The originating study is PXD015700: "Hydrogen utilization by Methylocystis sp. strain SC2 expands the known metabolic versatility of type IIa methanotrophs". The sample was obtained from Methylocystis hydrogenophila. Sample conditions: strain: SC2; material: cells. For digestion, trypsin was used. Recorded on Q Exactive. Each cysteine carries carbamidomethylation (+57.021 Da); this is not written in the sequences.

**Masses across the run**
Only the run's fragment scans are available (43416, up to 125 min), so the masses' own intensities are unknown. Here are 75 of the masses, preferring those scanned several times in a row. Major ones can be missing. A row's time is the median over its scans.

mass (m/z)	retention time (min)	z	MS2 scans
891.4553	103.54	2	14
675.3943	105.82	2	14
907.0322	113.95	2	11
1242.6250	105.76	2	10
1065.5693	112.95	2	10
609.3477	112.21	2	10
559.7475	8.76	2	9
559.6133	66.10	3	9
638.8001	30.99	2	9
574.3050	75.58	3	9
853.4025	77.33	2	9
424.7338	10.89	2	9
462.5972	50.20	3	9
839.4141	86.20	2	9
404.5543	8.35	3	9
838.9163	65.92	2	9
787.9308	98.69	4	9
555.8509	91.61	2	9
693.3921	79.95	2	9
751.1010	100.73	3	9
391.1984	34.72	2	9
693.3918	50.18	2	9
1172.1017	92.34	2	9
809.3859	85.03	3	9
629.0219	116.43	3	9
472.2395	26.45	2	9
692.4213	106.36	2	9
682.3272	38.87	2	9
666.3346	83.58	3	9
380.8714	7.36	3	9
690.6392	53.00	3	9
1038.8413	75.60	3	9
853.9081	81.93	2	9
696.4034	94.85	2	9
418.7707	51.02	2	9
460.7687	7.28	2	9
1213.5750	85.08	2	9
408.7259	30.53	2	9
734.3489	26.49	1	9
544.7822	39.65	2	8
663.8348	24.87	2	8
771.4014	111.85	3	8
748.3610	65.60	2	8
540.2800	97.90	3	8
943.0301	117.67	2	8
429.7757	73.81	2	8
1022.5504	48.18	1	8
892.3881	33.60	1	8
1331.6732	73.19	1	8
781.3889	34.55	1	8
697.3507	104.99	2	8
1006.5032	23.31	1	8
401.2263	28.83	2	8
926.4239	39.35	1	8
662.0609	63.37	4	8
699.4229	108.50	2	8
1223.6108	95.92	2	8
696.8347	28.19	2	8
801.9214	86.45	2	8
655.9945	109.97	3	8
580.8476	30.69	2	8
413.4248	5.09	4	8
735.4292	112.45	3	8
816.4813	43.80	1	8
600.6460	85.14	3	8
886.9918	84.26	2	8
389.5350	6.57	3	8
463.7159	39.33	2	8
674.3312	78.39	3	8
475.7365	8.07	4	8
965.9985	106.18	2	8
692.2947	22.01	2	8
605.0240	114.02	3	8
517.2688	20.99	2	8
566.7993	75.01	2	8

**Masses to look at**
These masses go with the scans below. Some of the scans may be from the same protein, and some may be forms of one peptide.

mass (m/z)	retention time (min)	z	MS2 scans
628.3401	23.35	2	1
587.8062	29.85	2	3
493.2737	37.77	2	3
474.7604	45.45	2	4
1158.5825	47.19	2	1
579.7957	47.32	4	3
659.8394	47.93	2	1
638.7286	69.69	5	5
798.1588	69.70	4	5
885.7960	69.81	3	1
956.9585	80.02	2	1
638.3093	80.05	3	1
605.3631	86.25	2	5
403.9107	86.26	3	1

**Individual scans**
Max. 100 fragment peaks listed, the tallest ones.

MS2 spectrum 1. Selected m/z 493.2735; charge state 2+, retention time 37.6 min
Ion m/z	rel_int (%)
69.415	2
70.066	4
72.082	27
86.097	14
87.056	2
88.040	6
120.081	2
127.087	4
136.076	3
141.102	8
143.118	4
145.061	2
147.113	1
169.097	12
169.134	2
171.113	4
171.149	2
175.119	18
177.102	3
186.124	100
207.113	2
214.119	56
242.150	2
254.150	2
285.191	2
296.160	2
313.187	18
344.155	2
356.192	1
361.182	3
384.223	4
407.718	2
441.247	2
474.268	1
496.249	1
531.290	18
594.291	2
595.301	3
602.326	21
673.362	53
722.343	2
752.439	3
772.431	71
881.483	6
Matched peaks:
m/z 175.119: y1+ +R
m/z 361.182: y3+ +AD
m/z 474.268: y4+ +L
m/z 531.290: y5+ +G
m/z 602.326: y6+ +A
m/z 673.362: y7+ +A
m/z 772.431: y8+ +V
m/z 214.119: b2+ +NV
m/z 313.187: b3+ +V
m/z 384.223: b4+ +A
m/z 344.155: y3-NH3+
m/z 296.160: b3-NH3+
m/z 87.056: a1+
m/z 186.124: a2+
m/z 285.191: a3+
m/z 143.118: int. VA-CO
m/z 171.113: int. VA
m/z 242.150: int. VAA
m/z 72.082: immonium V
m/z 86.097: immonium L/I
m/z 88.040: immonium D
Proposed sequence: NVVAAGLADR
Estimated confidence: 99%

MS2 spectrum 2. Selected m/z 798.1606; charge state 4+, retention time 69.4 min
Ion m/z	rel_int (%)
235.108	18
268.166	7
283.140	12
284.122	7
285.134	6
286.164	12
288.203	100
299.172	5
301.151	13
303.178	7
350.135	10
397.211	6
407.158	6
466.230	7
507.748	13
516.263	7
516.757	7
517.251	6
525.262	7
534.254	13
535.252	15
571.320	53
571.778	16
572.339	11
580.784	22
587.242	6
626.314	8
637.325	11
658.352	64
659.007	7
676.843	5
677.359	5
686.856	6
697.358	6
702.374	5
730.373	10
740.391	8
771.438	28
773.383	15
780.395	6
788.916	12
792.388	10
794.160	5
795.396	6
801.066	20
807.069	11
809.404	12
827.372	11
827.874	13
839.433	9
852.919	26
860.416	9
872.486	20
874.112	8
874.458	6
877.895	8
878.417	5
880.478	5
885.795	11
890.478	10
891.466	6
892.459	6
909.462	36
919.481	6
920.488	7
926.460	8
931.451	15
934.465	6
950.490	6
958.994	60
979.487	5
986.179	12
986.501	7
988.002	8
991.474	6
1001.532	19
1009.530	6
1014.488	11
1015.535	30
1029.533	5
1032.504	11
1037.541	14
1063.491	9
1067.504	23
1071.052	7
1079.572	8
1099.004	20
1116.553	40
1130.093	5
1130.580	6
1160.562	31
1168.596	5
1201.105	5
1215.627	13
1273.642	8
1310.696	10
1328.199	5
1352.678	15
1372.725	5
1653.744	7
Matched peaks:
m/z 288.203: y2+ +IR
m/z 571.320: y5+ +PAD
m/z 286.164: y5++
m/z 658.352: y6+ +S
m/z 771.438: y7+ +L
m/z 872.486: y8+ +T
m/z 1001.532: y9+ +E
m/z 1116.553: y10+ +D
m/z 1215.627: y11+ +V
m/z 1352.678: y12+ +H
m/z 676.843: y12++
m/z 809.404: y14++ +HQ
m/z 852.919: y15++ +S
m/z 909.462: y16++ +L
m/z 958.994: y17++ +V
m/z 1015.535: y18++ +I
m/z 677.359: y18+++
m/z 1079.572: y19++ +Q
m/z 1130.093: y20++ +T
m/z 1328.199: y24++
m/z 885.795: y24+++
m/z 1009.530: y28+++
m/z 235.108: b2+ +YA
m/z 350.135: b3+ +D
m/z 407.158: b4+ +G
m/z 535.252: b5+ +K
m/z 860.416: b8+ +PVE
m/z 931.451: b9+ +A
m/z 466.230: b9++
m/z 1032.504: b10+ +T
m/z 516.757: b10++
m/z 1160.562: b11+ +Q
m/z 580.784: b11++
m/z 1273.642: b12+ +I
m/z 637.325: b12++
m/z 1372.725: b13+ +V
m/z 686.856: b13++
m/z 919.481: b17++
m/z 988.002: b18++ +H
m/z 659.007: b18+++
m/z 1037.541: b19++ +V
m/z 730.373: b20+++ +D
m/z 773.383: b21+++ +E
m/z 807.069: b22+++ +T
m/z 950.490: y17-NH3++
m/z 1071.052: y19-NH3++
m/z 1014.488: b10-H2O+
m/z 507.748: b10-H2O++
m/z 571.778: b11-H2O++
m/z 979.487: b18-NH3++
m/z 1201.105: b22-H2O++
m/z 284.122: int. PAD
m/z 301.151: int. DGK
m/z 397.211: int. PVEA
m/z 626.314: int. PVEATQ
Proposed sequence: YADGKPVEATQIVLSHQHVDETLSPADIR
Estimated confidence: 99%

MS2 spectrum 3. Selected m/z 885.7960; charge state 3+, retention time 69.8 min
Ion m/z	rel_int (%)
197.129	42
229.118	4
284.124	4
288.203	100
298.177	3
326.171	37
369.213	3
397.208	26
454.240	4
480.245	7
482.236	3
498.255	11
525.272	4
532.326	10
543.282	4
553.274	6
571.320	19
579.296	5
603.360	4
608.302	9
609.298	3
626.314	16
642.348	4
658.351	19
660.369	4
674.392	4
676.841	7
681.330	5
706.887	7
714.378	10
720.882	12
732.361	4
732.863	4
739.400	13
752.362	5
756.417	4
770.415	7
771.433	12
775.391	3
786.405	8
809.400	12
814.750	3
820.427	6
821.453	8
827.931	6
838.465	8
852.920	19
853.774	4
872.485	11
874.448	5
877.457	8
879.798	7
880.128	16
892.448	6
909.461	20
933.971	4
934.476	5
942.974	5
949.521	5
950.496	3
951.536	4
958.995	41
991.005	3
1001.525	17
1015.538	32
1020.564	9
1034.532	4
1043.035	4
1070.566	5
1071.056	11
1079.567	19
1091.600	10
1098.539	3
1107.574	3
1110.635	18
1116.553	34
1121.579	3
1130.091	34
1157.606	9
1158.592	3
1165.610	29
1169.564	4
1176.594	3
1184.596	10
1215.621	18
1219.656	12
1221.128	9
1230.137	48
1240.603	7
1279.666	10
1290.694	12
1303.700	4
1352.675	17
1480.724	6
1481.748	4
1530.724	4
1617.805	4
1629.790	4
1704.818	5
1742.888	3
Compared with scan 2, this peptide measures about 534.25 Da lighter. Recurring here: that scan's y12++, y14++, y15++, y16++, y17++, y18++, y19++ and y20++. Moved by the same mass: that scan's b8+ to 326.171 (b3+ here), b9+ to 397.208 (b4+ here), b10+ to 498.255 (b5+ here), b11+ to 626.314 (b6+ here), b12+ to 739.400 (b7+ here).
Matched peaks:
m/z 288.203: y2+ +IR
m/z 571.320: y5+ +PAD
m/z 658.351: y6+ +S
m/z 771.433: y7+ +L
m/z 872.485: y8+ +T
m/z 1001.525: y9+ +E
m/z 1116.553: y10+ +D
m/z 1215.621: y11+ +V
m/z 1352.675: y12+ +H
m/z 676.841: y12++
m/z 1617.805: y14+ +HQ
m/z 809.400: y14++
m/z 1704.818: y15+ +S
m/z 852.920: y15++
m/z 909.461: y16++ +L
m/z 958.995: y17++ +V
m/z 1015.538: y18++ +I
m/z 1079.567: y19++ +Q
m/z 1130.091: y20++ +T
m/z 1165.610: y21++ +A
m/z 1230.137: y22++ +E
m/z 820.427: y22+++
m/z 1279.666: y23++ +V
m/z 197.129: b2+ +PV
m/z 326.171: b3+ +E
m/z 397.208: b4+ +A
m/z 498.255: b5+ +T
m/z 626.314: b6+ +Q
m/z 739.400: b7+ +I
m/z 838.465: b8+ +V
m/z 1303.700: b12+
m/z 720.882: b13++ +H
m/z 770.415: b14++ +V
m/z 827.931: b15++ +D
m/z 892.448: b16++ +E
m/z 942.974: b17++ +T
m/z 1043.035: b19++ +LS
m/z 1184.596: b22++ +PAD
m/z 1098.539: y10-H2O+
m/z 732.361: y13-NH3++
m/z 1070.566: y19-H2O++
m/z 1071.056: y19-NH3++
m/z 1121.579: y20-NH3++
m/z 1221.128: y22-H2O++
m/z 480.245: b5-H2O+
m/z 1020.564: b10-H2O+
m/z 933.971: b17-H2O++
m/z 991.005: b18-NH3++
m/z 298.177: a3+
m/z 369.213: a4+
m/z 879.798: p-H2O+++
m/z 880.128: p-NH3+++
m/z 229.118: int. VE
m/z 284.124: int. PAD
m/z 732.863: y13-NH3++ M+1
m/z 934.476: b17-H2O++ M+1
Proposed sequence: PVEATQIVLSHQHVDETLSPADIR
Estimated confidence: 99%

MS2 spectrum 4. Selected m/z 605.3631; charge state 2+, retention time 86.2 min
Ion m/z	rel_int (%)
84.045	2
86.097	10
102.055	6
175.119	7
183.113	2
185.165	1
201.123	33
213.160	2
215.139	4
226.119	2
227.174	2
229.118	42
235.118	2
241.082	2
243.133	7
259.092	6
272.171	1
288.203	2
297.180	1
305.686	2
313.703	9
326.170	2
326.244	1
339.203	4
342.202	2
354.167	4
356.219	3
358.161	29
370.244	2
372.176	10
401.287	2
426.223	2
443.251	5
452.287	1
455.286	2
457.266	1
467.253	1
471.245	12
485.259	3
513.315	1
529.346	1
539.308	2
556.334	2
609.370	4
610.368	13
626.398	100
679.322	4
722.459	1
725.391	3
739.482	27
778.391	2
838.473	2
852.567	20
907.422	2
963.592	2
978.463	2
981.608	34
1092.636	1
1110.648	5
Matched peaks:
m/z 175.119: y1+ +R
m/z 288.203: y2+ +I
m/z 401.287: y3+ +L
m/z 529.346: y4+ +Q
m/z 626.398: y5+ +P
m/z 313.703: y5++
m/z 739.482: y6+ +L
m/z 370.244: y6++
m/z 852.567: y7+ +L
m/z 981.608: y8+ +E
m/z 1110.648: y9+ +E
m/z 229.118: b2+ +VE
m/z 358.161: b3+ +E
m/z 471.245: b4+ +L
m/z 609.370: y5-NH3+
m/z 722.459: y6-NH3+
m/z 963.592: y8-H2O+
m/z 1092.636: y9-H2O+
m/z 201.123: a2+
m/z 443.251: a4+
m/z 215.139: int. EL-CO
m/z 226.119: int. PQ
m/z 227.174: int. LL
m/z 241.082: int. EE-H2O
m/z 243.133: int. EL
m/z 259.092: int. EE
m/z 339.203: int. LPQ
m/z 354.167: int. EEL-H2O
m/z 356.219: int. ELL
m/z 372.176: int. EEL
m/z 452.287: int. LLPQ
m/z 485.259: int. EELL
m/z 84.045: immonium E-H2O
m/z 86.097: immonium L/I
m/z 102.055: immonium E
Proposed sequence: VEELLPQLIR
Estimated confidence: 99%

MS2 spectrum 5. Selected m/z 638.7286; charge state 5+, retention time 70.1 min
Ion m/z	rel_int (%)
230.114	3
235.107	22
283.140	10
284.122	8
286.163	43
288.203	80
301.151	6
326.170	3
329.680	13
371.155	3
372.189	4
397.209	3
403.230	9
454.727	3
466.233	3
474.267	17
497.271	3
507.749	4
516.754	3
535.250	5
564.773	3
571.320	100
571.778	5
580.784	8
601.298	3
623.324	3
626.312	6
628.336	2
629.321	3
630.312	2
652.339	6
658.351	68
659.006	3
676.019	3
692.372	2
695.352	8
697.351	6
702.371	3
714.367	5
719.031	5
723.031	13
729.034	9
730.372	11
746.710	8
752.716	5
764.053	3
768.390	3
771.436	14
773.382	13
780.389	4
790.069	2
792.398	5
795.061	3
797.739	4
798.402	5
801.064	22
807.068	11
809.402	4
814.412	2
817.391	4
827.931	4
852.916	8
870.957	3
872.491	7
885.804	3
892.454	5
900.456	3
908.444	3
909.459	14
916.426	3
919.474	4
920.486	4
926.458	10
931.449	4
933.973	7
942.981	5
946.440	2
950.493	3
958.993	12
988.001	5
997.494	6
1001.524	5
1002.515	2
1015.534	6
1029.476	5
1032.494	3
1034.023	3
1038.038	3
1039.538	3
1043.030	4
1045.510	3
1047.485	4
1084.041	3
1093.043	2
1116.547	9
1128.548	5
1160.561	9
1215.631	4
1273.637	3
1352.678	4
Same neutral mass as scan 2, at another charge. Shared peaks include that scan's y11+, y12+, y14++, y15++, y16++, y17++, y18++ and y24+++.
Matched peaks:
m/z 288.203: y2+ +IR
m/z 403.230: y3+ +D
m/z 474.267: y4+ +A
m/z 571.320: y5+ +P
m/z 286.163: y5++
m/z 658.351: y6+ +S
m/z 329.680: y6++
m/z 771.436: y7+ +L
m/z 872.491: y8+ +T
m/z 1001.524: y9+ +E
m/z 1116.547: y10+ +D
m/z 1215.631: y11+ +V
m/z 1352.678: y12+ +H
m/z 809.402: y14++ +HQ
m/z 852.916: y15++ +S
m/z 909.459: y16++ +L
m/z 958.993: y17++ +V
m/z 1015.534: y18++ +I
m/z 885.804: y24+++
m/z 235.107: b2+ +YA
m/z 535.250: b5+ +DGK
m/z 931.449: b9+
m/z 466.233: b9++
m/z 1032.494: b10+ +T
m/z 516.754: b10++
m/z 1160.561: b11+ +Q
m/z 580.784: b11++
m/z 1273.637: b12+ +I
m/z 919.474: b17++
m/z 988.001: b18++ +H
m/z 659.006: b18+++
m/z 730.372: b20+++ +VD
m/z 773.382: b21+++ +E
m/z 807.068: b22+++ +T
m/z 900.456: y16-H2O++
m/z 507.749: b10-H2O++
m/z 571.778: b11-H2O++
m/z 230.114: int. TQ
m/z 284.122: int. PAD
m/z 301.151: int. DGK
m/z 326.170: int. PVE
m/z 371.155: int. SPAD
m/z 372.189: int. ADGK
m/z 397.209: int. PVEA
m/z 626.312: int. PVEATQ
Proposed sequence: YADGKPVEATQIVLSHQHVDETLSPADIR
Estimated confidence: 99%

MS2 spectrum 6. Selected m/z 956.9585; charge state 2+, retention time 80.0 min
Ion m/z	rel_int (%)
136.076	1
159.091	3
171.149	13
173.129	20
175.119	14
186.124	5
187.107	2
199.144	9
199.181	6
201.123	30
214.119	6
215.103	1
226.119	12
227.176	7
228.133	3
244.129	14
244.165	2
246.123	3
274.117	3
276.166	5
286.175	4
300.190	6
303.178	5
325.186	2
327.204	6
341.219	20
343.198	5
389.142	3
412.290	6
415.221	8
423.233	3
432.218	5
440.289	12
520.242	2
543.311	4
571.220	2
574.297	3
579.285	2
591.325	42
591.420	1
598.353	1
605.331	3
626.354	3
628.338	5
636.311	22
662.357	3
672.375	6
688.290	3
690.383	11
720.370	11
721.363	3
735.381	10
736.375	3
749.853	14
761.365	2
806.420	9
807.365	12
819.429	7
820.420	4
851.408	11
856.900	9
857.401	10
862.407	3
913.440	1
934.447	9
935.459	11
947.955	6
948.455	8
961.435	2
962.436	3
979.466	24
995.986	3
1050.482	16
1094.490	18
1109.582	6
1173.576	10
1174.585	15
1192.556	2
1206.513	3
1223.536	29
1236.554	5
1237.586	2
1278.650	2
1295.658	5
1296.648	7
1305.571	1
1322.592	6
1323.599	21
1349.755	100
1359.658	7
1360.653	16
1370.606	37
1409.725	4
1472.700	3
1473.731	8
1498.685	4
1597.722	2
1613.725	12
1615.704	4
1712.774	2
Matched peaks:
m/z 175.119: y1+ +R
m/z 276.166: y2+ +T
m/z 423.233: y3+ +F
m/z 591.325: y5+ +PA
m/z 720.370: y6+ +E
m/z 851.408: y7+ +M
m/z 979.466: y8+ +Q
m/z 1094.490: y9+ +D
m/z 1223.536: y10+ +E
m/z 1370.606: y11+ +F
m/z 1498.685: y12+ +K
m/z 749.853: y12++
m/z 1613.725: y13+ +D
m/z 807.365: y13++
m/z 856.900: y14++ +V
m/z 913.440: y15++ +L
m/z 201.123: b2+ +SL
m/z 300.190: b3+ +V
m/z 415.221: b4+ +D
m/z 543.311: b5+ +K
m/z 690.383: b6+ +F
m/z 819.429: b7+ +E
m/z 934.447: b8+ +D
m/z 1322.592: b11+ +QME
m/z 574.297: y5-NH3+
m/z 962.436: y8-NH3+
m/z 1206.513: y10-NH3+
m/z 672.375: b6-H2O+
m/z 1305.571: b11-NH3+
m/z 173.129: a2+
m/z 947.955: p-H2O++
m/z 948.455: p-NH3++
m/z 187.107: int. VD-CO
m/z 215.103: int. VD
m/z 244.129: int. DK
m/z 343.198: int. VDK
m/z 520.242: int. DKFE
m/z 857.401: y14++ M+1
Proposed sequence: SLVDKFEDQMEPAFTR
Estimated confidence: 99%
Further peaks fit a co-eluting peptide: IINVIGEPVDEAGPM[+15.9949]LTK [z=2] - b2+ 227.176, b3+ 341.219, b4+ 440.289, y5+ 605.331, y6+ 662.357, y11+ 1173.576

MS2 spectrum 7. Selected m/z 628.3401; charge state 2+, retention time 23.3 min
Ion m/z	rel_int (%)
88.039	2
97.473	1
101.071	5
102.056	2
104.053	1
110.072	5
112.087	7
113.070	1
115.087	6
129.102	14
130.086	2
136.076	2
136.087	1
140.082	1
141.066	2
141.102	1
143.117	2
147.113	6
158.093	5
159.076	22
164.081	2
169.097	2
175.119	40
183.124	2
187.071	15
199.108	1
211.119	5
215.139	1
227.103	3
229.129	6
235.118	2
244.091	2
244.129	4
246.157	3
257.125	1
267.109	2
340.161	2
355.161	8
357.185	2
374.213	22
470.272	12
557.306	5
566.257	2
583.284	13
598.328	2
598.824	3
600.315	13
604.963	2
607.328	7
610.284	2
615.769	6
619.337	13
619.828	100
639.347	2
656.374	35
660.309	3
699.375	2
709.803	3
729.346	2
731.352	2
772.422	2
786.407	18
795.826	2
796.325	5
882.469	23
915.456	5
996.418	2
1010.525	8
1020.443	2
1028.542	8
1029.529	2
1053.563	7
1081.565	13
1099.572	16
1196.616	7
Matched peaks: none made
Proposed sequence: no confident match

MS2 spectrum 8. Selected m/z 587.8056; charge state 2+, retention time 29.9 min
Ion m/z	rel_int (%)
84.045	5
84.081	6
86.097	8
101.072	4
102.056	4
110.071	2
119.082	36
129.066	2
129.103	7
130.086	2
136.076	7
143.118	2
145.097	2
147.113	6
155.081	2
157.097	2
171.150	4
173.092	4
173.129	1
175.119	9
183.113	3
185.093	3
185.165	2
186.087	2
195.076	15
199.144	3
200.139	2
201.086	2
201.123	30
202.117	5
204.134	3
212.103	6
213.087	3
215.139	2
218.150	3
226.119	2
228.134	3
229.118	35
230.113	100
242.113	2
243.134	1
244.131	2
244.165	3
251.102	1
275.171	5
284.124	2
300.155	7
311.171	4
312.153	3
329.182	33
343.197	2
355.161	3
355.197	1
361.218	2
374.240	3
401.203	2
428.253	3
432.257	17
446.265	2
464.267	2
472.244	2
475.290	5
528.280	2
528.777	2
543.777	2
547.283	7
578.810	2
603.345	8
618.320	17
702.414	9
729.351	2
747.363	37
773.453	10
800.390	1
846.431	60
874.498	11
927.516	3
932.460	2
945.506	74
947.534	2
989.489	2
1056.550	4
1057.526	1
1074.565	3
Matched peaks: none made
Proposed sequence: unknown
A peptide near this m/z would explain some peaks: VEATAVQTVGAK [z=2] - y1+ 147.113, y2+ 218.150, b2+ 229.118, y3+ 275.171, b3+ 300.155, y4+ 374.240, b4+ 401.203, b5+ 472.244, y5+ 475.290, y6+ 603.345, y7+ 702.414, y8+ 773.453, y9+ 874.498

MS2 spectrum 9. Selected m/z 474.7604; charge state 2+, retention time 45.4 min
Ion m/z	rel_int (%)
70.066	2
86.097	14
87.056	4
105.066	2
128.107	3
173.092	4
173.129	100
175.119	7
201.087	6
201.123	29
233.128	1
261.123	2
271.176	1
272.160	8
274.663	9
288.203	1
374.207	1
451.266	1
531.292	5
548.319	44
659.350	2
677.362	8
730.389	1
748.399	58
Matched peaks:
m/z 175.119: y1+ +R
m/z 288.203: y2+ +I
m/z 451.266: y3+ +Y
m/z 548.319: y4+ +P
m/z 274.663: y4++
m/z 677.362: y5+ +E
m/z 748.399: y6+ +A
m/z 201.123: b2+ +SI
m/z 272.160: b3+ +A
m/z 271.176: y2-NH3+
m/z 531.292: y4-NH3+
m/z 659.350: y5-H2O+
m/z 730.389: y6-H2O+
m/z 173.129: a2+
m/z 173.092: int. AE-CO
m/z 201.087: int. AE
m/z 233.128: int. PY-CO
m/z 261.123: int. PY
m/z 374.207: int. PYI
m/z 70.066: immonium P
m/z 86.097: immonium L/I
Proposed sequence: SIAEPYIR
Estimated confidence: 99%

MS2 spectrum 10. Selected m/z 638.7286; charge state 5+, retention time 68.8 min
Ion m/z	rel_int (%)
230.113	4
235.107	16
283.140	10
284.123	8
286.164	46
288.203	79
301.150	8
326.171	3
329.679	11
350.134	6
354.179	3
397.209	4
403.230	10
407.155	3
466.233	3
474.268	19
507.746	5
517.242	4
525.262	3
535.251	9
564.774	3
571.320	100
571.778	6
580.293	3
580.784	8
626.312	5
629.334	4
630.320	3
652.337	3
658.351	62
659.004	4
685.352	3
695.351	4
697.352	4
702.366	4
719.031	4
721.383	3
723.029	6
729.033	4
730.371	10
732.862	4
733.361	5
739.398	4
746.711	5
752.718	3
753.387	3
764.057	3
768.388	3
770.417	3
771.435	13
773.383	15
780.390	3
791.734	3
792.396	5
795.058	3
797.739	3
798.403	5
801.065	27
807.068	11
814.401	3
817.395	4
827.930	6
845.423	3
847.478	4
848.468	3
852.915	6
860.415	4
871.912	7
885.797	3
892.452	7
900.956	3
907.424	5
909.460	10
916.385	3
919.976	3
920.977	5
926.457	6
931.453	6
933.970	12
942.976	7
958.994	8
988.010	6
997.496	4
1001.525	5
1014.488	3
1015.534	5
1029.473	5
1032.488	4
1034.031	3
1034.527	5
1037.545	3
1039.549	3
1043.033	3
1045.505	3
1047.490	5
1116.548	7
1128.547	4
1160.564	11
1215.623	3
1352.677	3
The same precursor as scan 5. Recurring here: scan 5's y10+, y11+, y12+, y15++, y16++, y17++, y18++ and y24+++.
Matched peaks:
m/z 288.203: y2+ +IR
m/z 403.230: y3+ +D
m/z 474.268: y4+ +A
m/z 571.320: y5+ +P
m/z 286.164: y5++
m/z 658.351: y6+ +S
m/z 329.679: y6++
m/z 771.435: y7+ +L
m/z 1001.525: y9+ +ET
m/z 1116.548: y10+ +D
m/z 1215.623: y11+ +V
m/z 1352.677: y12+ +H
m/z 852.915: y15++ +SHQ
m/z 909.460: y16++ +L
m/z 958.994: y17++ +V
m/z 1015.534: y18++ +I
m/z 885.797: y24+++
m/z 235.107: b2+ +YA
m/z 350.134: b3+ +D
m/z 407.155: b4+ +G
m/z 535.251: b5+ +K
m/z 860.415: b8+ +PVE
m/z 931.453: b9+ +A
m/z 466.233: b9++
m/z 1032.488: b10+ +T
m/z 1160.564: b11+ +Q
m/z 580.784: b11++
m/z 988.010: b18++
m/z 659.004: b18+++
m/z 1037.545: b19++ +V
m/z 730.371: b20+++ +D
m/z 773.383: b21+++ +E
m/z 807.068: b22+++ +T
m/z 900.956: y16-NH3++
m/z 517.242: b5-H2O+
m/z 1014.488: b10-H2O+
m/z 507.746: b10-H2O++
m/z 571.778: b11-H2O++
m/z 230.113: int. TQ
m/z 284.123: int. PAD
m/z 301.150: int. DGK
m/z 326.171: int. PVE
m/z 397.209: int. PVEA
m/z 626.312: int. PVEATQ
Proposed sequence: YADGKPVEATQIVLSHQHVDETLSPADIR
Estimated confidence: 99%

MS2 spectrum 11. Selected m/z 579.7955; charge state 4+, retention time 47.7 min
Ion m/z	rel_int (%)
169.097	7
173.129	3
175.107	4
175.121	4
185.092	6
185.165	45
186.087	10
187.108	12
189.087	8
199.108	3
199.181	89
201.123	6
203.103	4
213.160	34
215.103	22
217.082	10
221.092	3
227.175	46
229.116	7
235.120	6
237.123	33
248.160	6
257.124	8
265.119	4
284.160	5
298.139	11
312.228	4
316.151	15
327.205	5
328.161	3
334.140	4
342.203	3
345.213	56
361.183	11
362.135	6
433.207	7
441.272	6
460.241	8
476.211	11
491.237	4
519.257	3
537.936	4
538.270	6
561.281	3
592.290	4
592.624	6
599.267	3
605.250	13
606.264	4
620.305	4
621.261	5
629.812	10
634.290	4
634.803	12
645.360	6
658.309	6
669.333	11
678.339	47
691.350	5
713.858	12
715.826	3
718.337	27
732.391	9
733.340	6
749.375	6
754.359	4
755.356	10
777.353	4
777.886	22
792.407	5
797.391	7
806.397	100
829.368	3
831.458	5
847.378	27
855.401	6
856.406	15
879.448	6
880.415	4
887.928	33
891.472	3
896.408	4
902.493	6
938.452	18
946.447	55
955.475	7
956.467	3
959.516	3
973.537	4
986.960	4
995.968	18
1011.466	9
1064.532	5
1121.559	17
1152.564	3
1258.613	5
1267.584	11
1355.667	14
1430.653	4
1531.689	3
Matched peaks:
m/z 248.160: y2+ +TK
m/z 345.213: y3+ +P
m/z 460.241: y4+ +D
m/z 645.360: y6+ +GK
m/z 732.391: y7+ +S
m/z 879.448: y8+ +F
m/z 1064.532: y11+ +GGA
m/z 1121.559: y12+ +G
m/z 561.281: y12++
m/z 1258.613: y13+ +H
m/z 629.812: y13++
m/z 1355.667: y14+ +P
m/z 678.339: y14++
m/z 713.858: y15++ +A
m/z 749.375: y16++ +A
m/z 777.886: y17++ +G
m/z 806.397: y18++ +G
m/z 537.936: y18+++
m/z 887.928: y19++ +Y
m/z 592.290: y19+++
m/z 938.452: y20++ +T
m/z 995.968: y21++ +D
m/z 227.175: b2+ +II
m/z 441.272: b4+ +VD
m/z 327.205: y3-H2O+
m/z 669.333: y14-H2O++
m/z 797.391: y18-H2O++
m/z 986.960: y21-H2O++
m/z 199.181: a2+
m/z 169.097: int. AP
m/z 185.165: int. IV-CO
m/z 187.108: int. VD-CO
m/z 189.087: int. DT-CO
m/z 199.108: int. PT
m/z 213.160: int. IV
m/z 215.103: int. VD
m/z 217.082: int. DT
m/z 221.092: int. YG
m/z 235.120: int. PH
m/z 237.123: int. TY-CO
m/z 265.119: int. TY
m/z 298.139: int. VDT-H2O
m/z 316.151: int. VDT
m/z 538.270: y18+++ M+1
m/z 592.624: y19+++ M+1
Proposed sequence: IIVDTYGGAAPHGGGAFSGKDPTK
Estimated confidence: 99%
Further peaks fit a co-eluting peptide: NAAAIIAETER [z=2] - y1+ 175.121, b2+ 186.087, b3+ 257.124, b4+ 328.161, y7+ 831.458, y8+ 902.493, y9+ 973.537

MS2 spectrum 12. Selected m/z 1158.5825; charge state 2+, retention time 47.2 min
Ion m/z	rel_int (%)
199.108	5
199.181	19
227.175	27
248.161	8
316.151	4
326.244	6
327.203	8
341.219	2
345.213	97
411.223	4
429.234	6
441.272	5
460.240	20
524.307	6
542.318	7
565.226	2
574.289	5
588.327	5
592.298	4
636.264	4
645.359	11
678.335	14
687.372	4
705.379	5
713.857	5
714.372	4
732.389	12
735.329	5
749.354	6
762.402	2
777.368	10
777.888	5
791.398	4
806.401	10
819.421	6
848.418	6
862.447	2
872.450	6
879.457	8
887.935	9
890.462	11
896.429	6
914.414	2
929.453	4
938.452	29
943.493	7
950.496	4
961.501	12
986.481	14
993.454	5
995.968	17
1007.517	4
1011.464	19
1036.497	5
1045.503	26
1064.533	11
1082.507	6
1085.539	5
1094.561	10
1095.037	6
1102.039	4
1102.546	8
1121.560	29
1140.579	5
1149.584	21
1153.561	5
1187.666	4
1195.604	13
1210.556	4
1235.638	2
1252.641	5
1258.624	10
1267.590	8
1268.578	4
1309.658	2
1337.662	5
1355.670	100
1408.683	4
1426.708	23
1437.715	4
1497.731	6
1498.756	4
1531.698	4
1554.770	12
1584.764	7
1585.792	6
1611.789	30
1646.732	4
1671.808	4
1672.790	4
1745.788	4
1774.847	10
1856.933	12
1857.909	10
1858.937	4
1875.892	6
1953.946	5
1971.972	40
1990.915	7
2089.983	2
Same neutral mass as scan 11, at another charge. Shared peaks include that scan's y14+, y14++, y15++, y17++, y18++, y19++, y20++ and y21++.
Matched peaks:
m/z 248.161: y2+ +TK
m/z 345.213: y3+ +P
m/z 460.240: y4+ +D
m/z 645.359: y6+ +GK
m/z 732.389: y7+ +S
m/z 879.457: y8+ +F
m/z 950.496: y9+ +A
m/z 1007.517: y10+ +G
m/z 1064.533: y11+ +G
m/z 1121.560: y12+ +G
m/z 1258.624: y13+ +H
m/z 1355.670: y14+ +P
m/z 678.335: y14++
m/z 1426.708: y15+ +A
m/z 713.857: y15++
m/z 1497.731: y16+ +A
m/z 1554.770: y17+ +G
m/z 777.888: y17++
m/z 1611.789: y18+ +G
m/z 806.401: y18++
m/z 1774.847: y19+ +Y
m/z 887.935: y19++
m/z 1875.892: y20+ +T
m/z 938.452: y20++
m/z 1990.915: y21+ +D
m/z 995.968: y21++
m/z 2089.983: y22+ +V
m/z 1045.503: y22++
m/z 1102.039: y23++ +I
m/z 227.175: b2+ +II
m/z 326.244: b3+ +V
m/z 441.272: b4+ +D
m/z 542.318: b5+ +T
m/z 705.379: b6+ +Y
m/z 762.402: b7+ +G
m/z 819.421: b8+ +G
m/z 890.462: b9+ +A
m/z 961.501: b10+ +A
m/z 1195.604: b12+ +PH
m/z 1252.641: b13+ +G
m/z 1309.658: b14+ +G
m/z 1437.715: b16+ +GA
m/z 1584.764: b17+ +F
m/z 1671.808: b18+ +S
m/z 1856.933: b20+ +GK
m/z 1971.972: b21+ +D
m/z 986.481: b21++
m/z 1085.539: b23++ +PT
m/z 327.203: y3-H2O+
m/z 714.372: y7-H2O+
m/z 1337.662: y14-H2O+
m/z 1408.683: y15-H2O+
m/z 1857.909: y20-H2O+
m/z 929.453: y20-H2O++
m/z 1036.497: y22-H2O++
m/z 524.307: b5-H2O+
m/z 687.372: b6-H2O+
m/z 872.450: b9-H2O+
m/z 943.493: b10-H2O+
m/z 1953.946: b21-H2O+
m/z 199.181: a2+
m/z 1149.584: p-H2O++
m/z 199.108: int. PT
m/z 316.151: int. VDT
m/z 429.234: int. IVDT
m/z 1102.546: y23++ M+1
Proposed sequence: IIVDTYGGAAPHGGGAFSGKDPTK
Estimated confidence: 99%

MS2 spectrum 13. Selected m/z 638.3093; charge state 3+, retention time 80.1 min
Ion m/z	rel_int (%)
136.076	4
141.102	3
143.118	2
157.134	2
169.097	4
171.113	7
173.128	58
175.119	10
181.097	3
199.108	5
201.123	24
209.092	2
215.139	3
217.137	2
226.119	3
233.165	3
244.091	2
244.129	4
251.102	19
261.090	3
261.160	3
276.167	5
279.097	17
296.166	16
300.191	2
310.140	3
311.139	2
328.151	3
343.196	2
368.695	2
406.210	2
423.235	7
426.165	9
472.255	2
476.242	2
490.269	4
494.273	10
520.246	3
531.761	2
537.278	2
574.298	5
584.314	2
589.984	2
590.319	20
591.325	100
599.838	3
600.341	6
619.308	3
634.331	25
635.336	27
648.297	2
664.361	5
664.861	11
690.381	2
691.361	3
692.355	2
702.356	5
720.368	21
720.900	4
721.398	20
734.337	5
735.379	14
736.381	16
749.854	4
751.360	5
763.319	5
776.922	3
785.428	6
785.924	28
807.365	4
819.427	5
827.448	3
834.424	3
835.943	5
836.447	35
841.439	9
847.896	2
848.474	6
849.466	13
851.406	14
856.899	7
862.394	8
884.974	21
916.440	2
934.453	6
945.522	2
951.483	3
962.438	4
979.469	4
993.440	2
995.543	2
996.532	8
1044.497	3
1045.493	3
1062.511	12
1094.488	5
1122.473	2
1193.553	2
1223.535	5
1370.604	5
The same neutral mass as scan 6, at another charge and at about the same time. Recurring here: that scan's y7+, y8+, y9+, y10+, y11+, y12++, y13++ and y14++.
Matched peaks:
m/z 175.119: y1+ +R
m/z 276.167: y2+ +T
m/z 423.235: y3+ +F
m/z 494.273: y4+ +A
m/z 591.325: y5+ +P
m/z 296.166: y5++
m/z 720.368: y6+ +E
m/z 851.406: y7+ +M
m/z 979.469: y8+ +Q
m/z 1094.488: y9+ +D
m/z 1223.535: y10+ +E
m/z 1370.604: y11+ +F
m/z 749.854: y12++ +K
m/z 807.365: y13++ +D
m/z 856.899: y14++ +V
m/z 201.123: b2+ +SL
m/z 300.191: b3+ +V
m/z 690.381: b6+ +DKF
m/z 819.427: b7+ +E
m/z 934.453: b8+ +D
m/z 1062.511: b9+ +Q
m/z 531.761: b9++
m/z 1193.553: b10+ +M
m/z 406.210: y3-NH3+
m/z 574.298: y5-NH3+
m/z 702.356: y6-H2O+
m/z 962.438: y8-NH3+
m/z 847.896: y14-H2O++
m/z 916.440: b8-H2O+
m/z 1044.497: b9-H2O+
m/z 1045.493: b9-NH3+
m/z 173.128: a2+
m/z 141.102: int. PA-CO
m/z 169.097: int. PA
m/z 244.091: int. DQ
m/z 244.129: int. DK
m/z 261.090: int. ME
m/z 343.196: int. VDK
m/z 490.269: int. VDKF
Proposed sequence: SLVDKFEDQMEPAFTR
Estimated confidence: 99%

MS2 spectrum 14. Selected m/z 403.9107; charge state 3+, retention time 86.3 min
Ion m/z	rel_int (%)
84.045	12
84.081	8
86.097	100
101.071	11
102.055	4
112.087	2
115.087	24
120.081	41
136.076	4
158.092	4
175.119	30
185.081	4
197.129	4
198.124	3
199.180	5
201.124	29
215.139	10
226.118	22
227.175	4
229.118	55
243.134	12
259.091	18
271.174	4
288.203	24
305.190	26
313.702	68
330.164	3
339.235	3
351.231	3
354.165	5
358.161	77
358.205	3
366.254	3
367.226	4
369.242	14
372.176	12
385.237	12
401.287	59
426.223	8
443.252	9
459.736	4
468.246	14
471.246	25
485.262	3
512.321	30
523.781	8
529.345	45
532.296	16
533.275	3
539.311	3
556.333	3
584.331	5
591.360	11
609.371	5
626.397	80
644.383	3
The same neutral mass as scan 4, at another charge and at about the same time. Recurring here: scan 4's b3+, b4+, y1+, y2+, y3+, y4+, y5+ and y5++.
Matched peaks:
m/z 175.119: y1+ +R
m/z 288.203: y2+ +I
m/z 401.287: y3+ +L
m/z 529.345: y4+ +Q
m/z 626.397: y5+ +P
m/z 313.702: y5++
m/z 229.118: b2+ +VE
m/z 358.161: b3+ +E
m/z 471.246: b4+ +L
m/z 584.331: b5+ +L
m/z 158.092: y1-NH3+
m/z 271.174: y2-NH3+
m/z 512.321: y4-NH3+
m/z 609.371: y5-NH3+
m/z 305.190: y5-NH3++
m/z 201.124: a2+
m/z 330.164: a3+
m/z 443.252: a4+
m/z 556.333: a5+
m/z 198.124: int. PQ-CO
m/z 199.180: int. LL-CO
m/z 215.139: int. EL-CO
m/z 226.118: int. PQ
m/z 227.175: int. LL
m/z 243.134: int. EL
m/z 259.091: int. EE
m/z 354.165: int. EEL-H2O
m/z 372.176: int. EEL
m/z 485.262: int. EELL
m/z 84.045: immonium E-H2O
m/z 86.097: immonium L/I
m/z 101.071: immonium Q
m/z 102.055: immonium E
m/z 112.087: immonium R-NH3
Proposed sequence: VEELLPQLIR
Estimated confidence: 99%

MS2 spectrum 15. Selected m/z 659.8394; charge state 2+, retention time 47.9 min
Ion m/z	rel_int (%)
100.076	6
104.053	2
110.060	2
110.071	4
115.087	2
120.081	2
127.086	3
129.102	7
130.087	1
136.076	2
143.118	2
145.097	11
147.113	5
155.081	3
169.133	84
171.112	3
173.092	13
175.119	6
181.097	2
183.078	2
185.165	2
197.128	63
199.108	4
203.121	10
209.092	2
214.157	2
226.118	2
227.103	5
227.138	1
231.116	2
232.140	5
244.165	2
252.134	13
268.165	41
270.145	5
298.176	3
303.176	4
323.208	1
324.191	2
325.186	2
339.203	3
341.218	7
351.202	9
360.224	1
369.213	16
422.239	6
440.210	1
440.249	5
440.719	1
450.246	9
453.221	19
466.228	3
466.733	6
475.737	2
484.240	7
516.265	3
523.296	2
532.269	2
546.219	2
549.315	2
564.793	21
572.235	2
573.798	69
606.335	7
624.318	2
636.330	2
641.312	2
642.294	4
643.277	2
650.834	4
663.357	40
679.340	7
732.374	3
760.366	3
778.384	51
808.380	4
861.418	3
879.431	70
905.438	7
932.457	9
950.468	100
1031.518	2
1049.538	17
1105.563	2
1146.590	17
Matched peaks: none made
Proposed sequence: unidentified

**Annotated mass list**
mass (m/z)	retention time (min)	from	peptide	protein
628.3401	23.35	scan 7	unlabelled	-
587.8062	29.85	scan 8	unlabelled	-
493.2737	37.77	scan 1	NVVAAGLADR	Methionine adenosyltransferase (A0A3G8M4X0)
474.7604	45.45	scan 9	SIAEPYIR	Methionine adenosyltransferase (A0A3G8M4X0)
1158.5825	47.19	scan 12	IIVDTYGGAAPHGGGAFSGKDPTK	Methionine adenosyltransferase (A0A3G8M4X0)
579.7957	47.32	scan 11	IIVDTYGGAAPHGGGAFSGKDPTK	Methionine adenosyltransferase (A0A3G8M4X0)
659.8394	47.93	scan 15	unlabelled	-
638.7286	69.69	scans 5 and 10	YADGKPVEATQIVLSHQHVDETLSPADIR	Methionine adenosyltransferase (A0A3G8M4X0)
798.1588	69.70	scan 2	YADGKPVEATQIVLSHQHVDETLSPADIR	Methionine adenosyltransferase (A0A3G8M4X0)
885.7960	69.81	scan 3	PVEATQIVLSHQHVDETLSPADIR	Methionine adenosyltransferase (A0A3G8M4X0)
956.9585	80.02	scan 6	SLVDKFEDQMEPAFTR	HlyD family type I secretion periplasmic adaptor subunit (A0A3G8M7J4)
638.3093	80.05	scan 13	SLVDKFEDQMEPAFTR	HlyD family type I secretion periplasmic adaptor subunit (A0A3G8M7J4)
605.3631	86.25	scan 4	VEELLPQLIR	Methionine adenosyltransferase (A0A3G8M4X0)
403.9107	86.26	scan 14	VEELLPQLIR	Methionine adenosyltransferase (A0A3G8M4X0)

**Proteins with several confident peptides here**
- Scans 1, 2, 3, 4, 5, 9, 10, 11, 12 and 14: 6 peptides of Methionine adenosyltransferase (EHO51_04660, A0A3G8M4X0, Methylocystis rosea). These scans cover residues 182-218, 256-279, 294-303 and 335-344 of its 396 residues.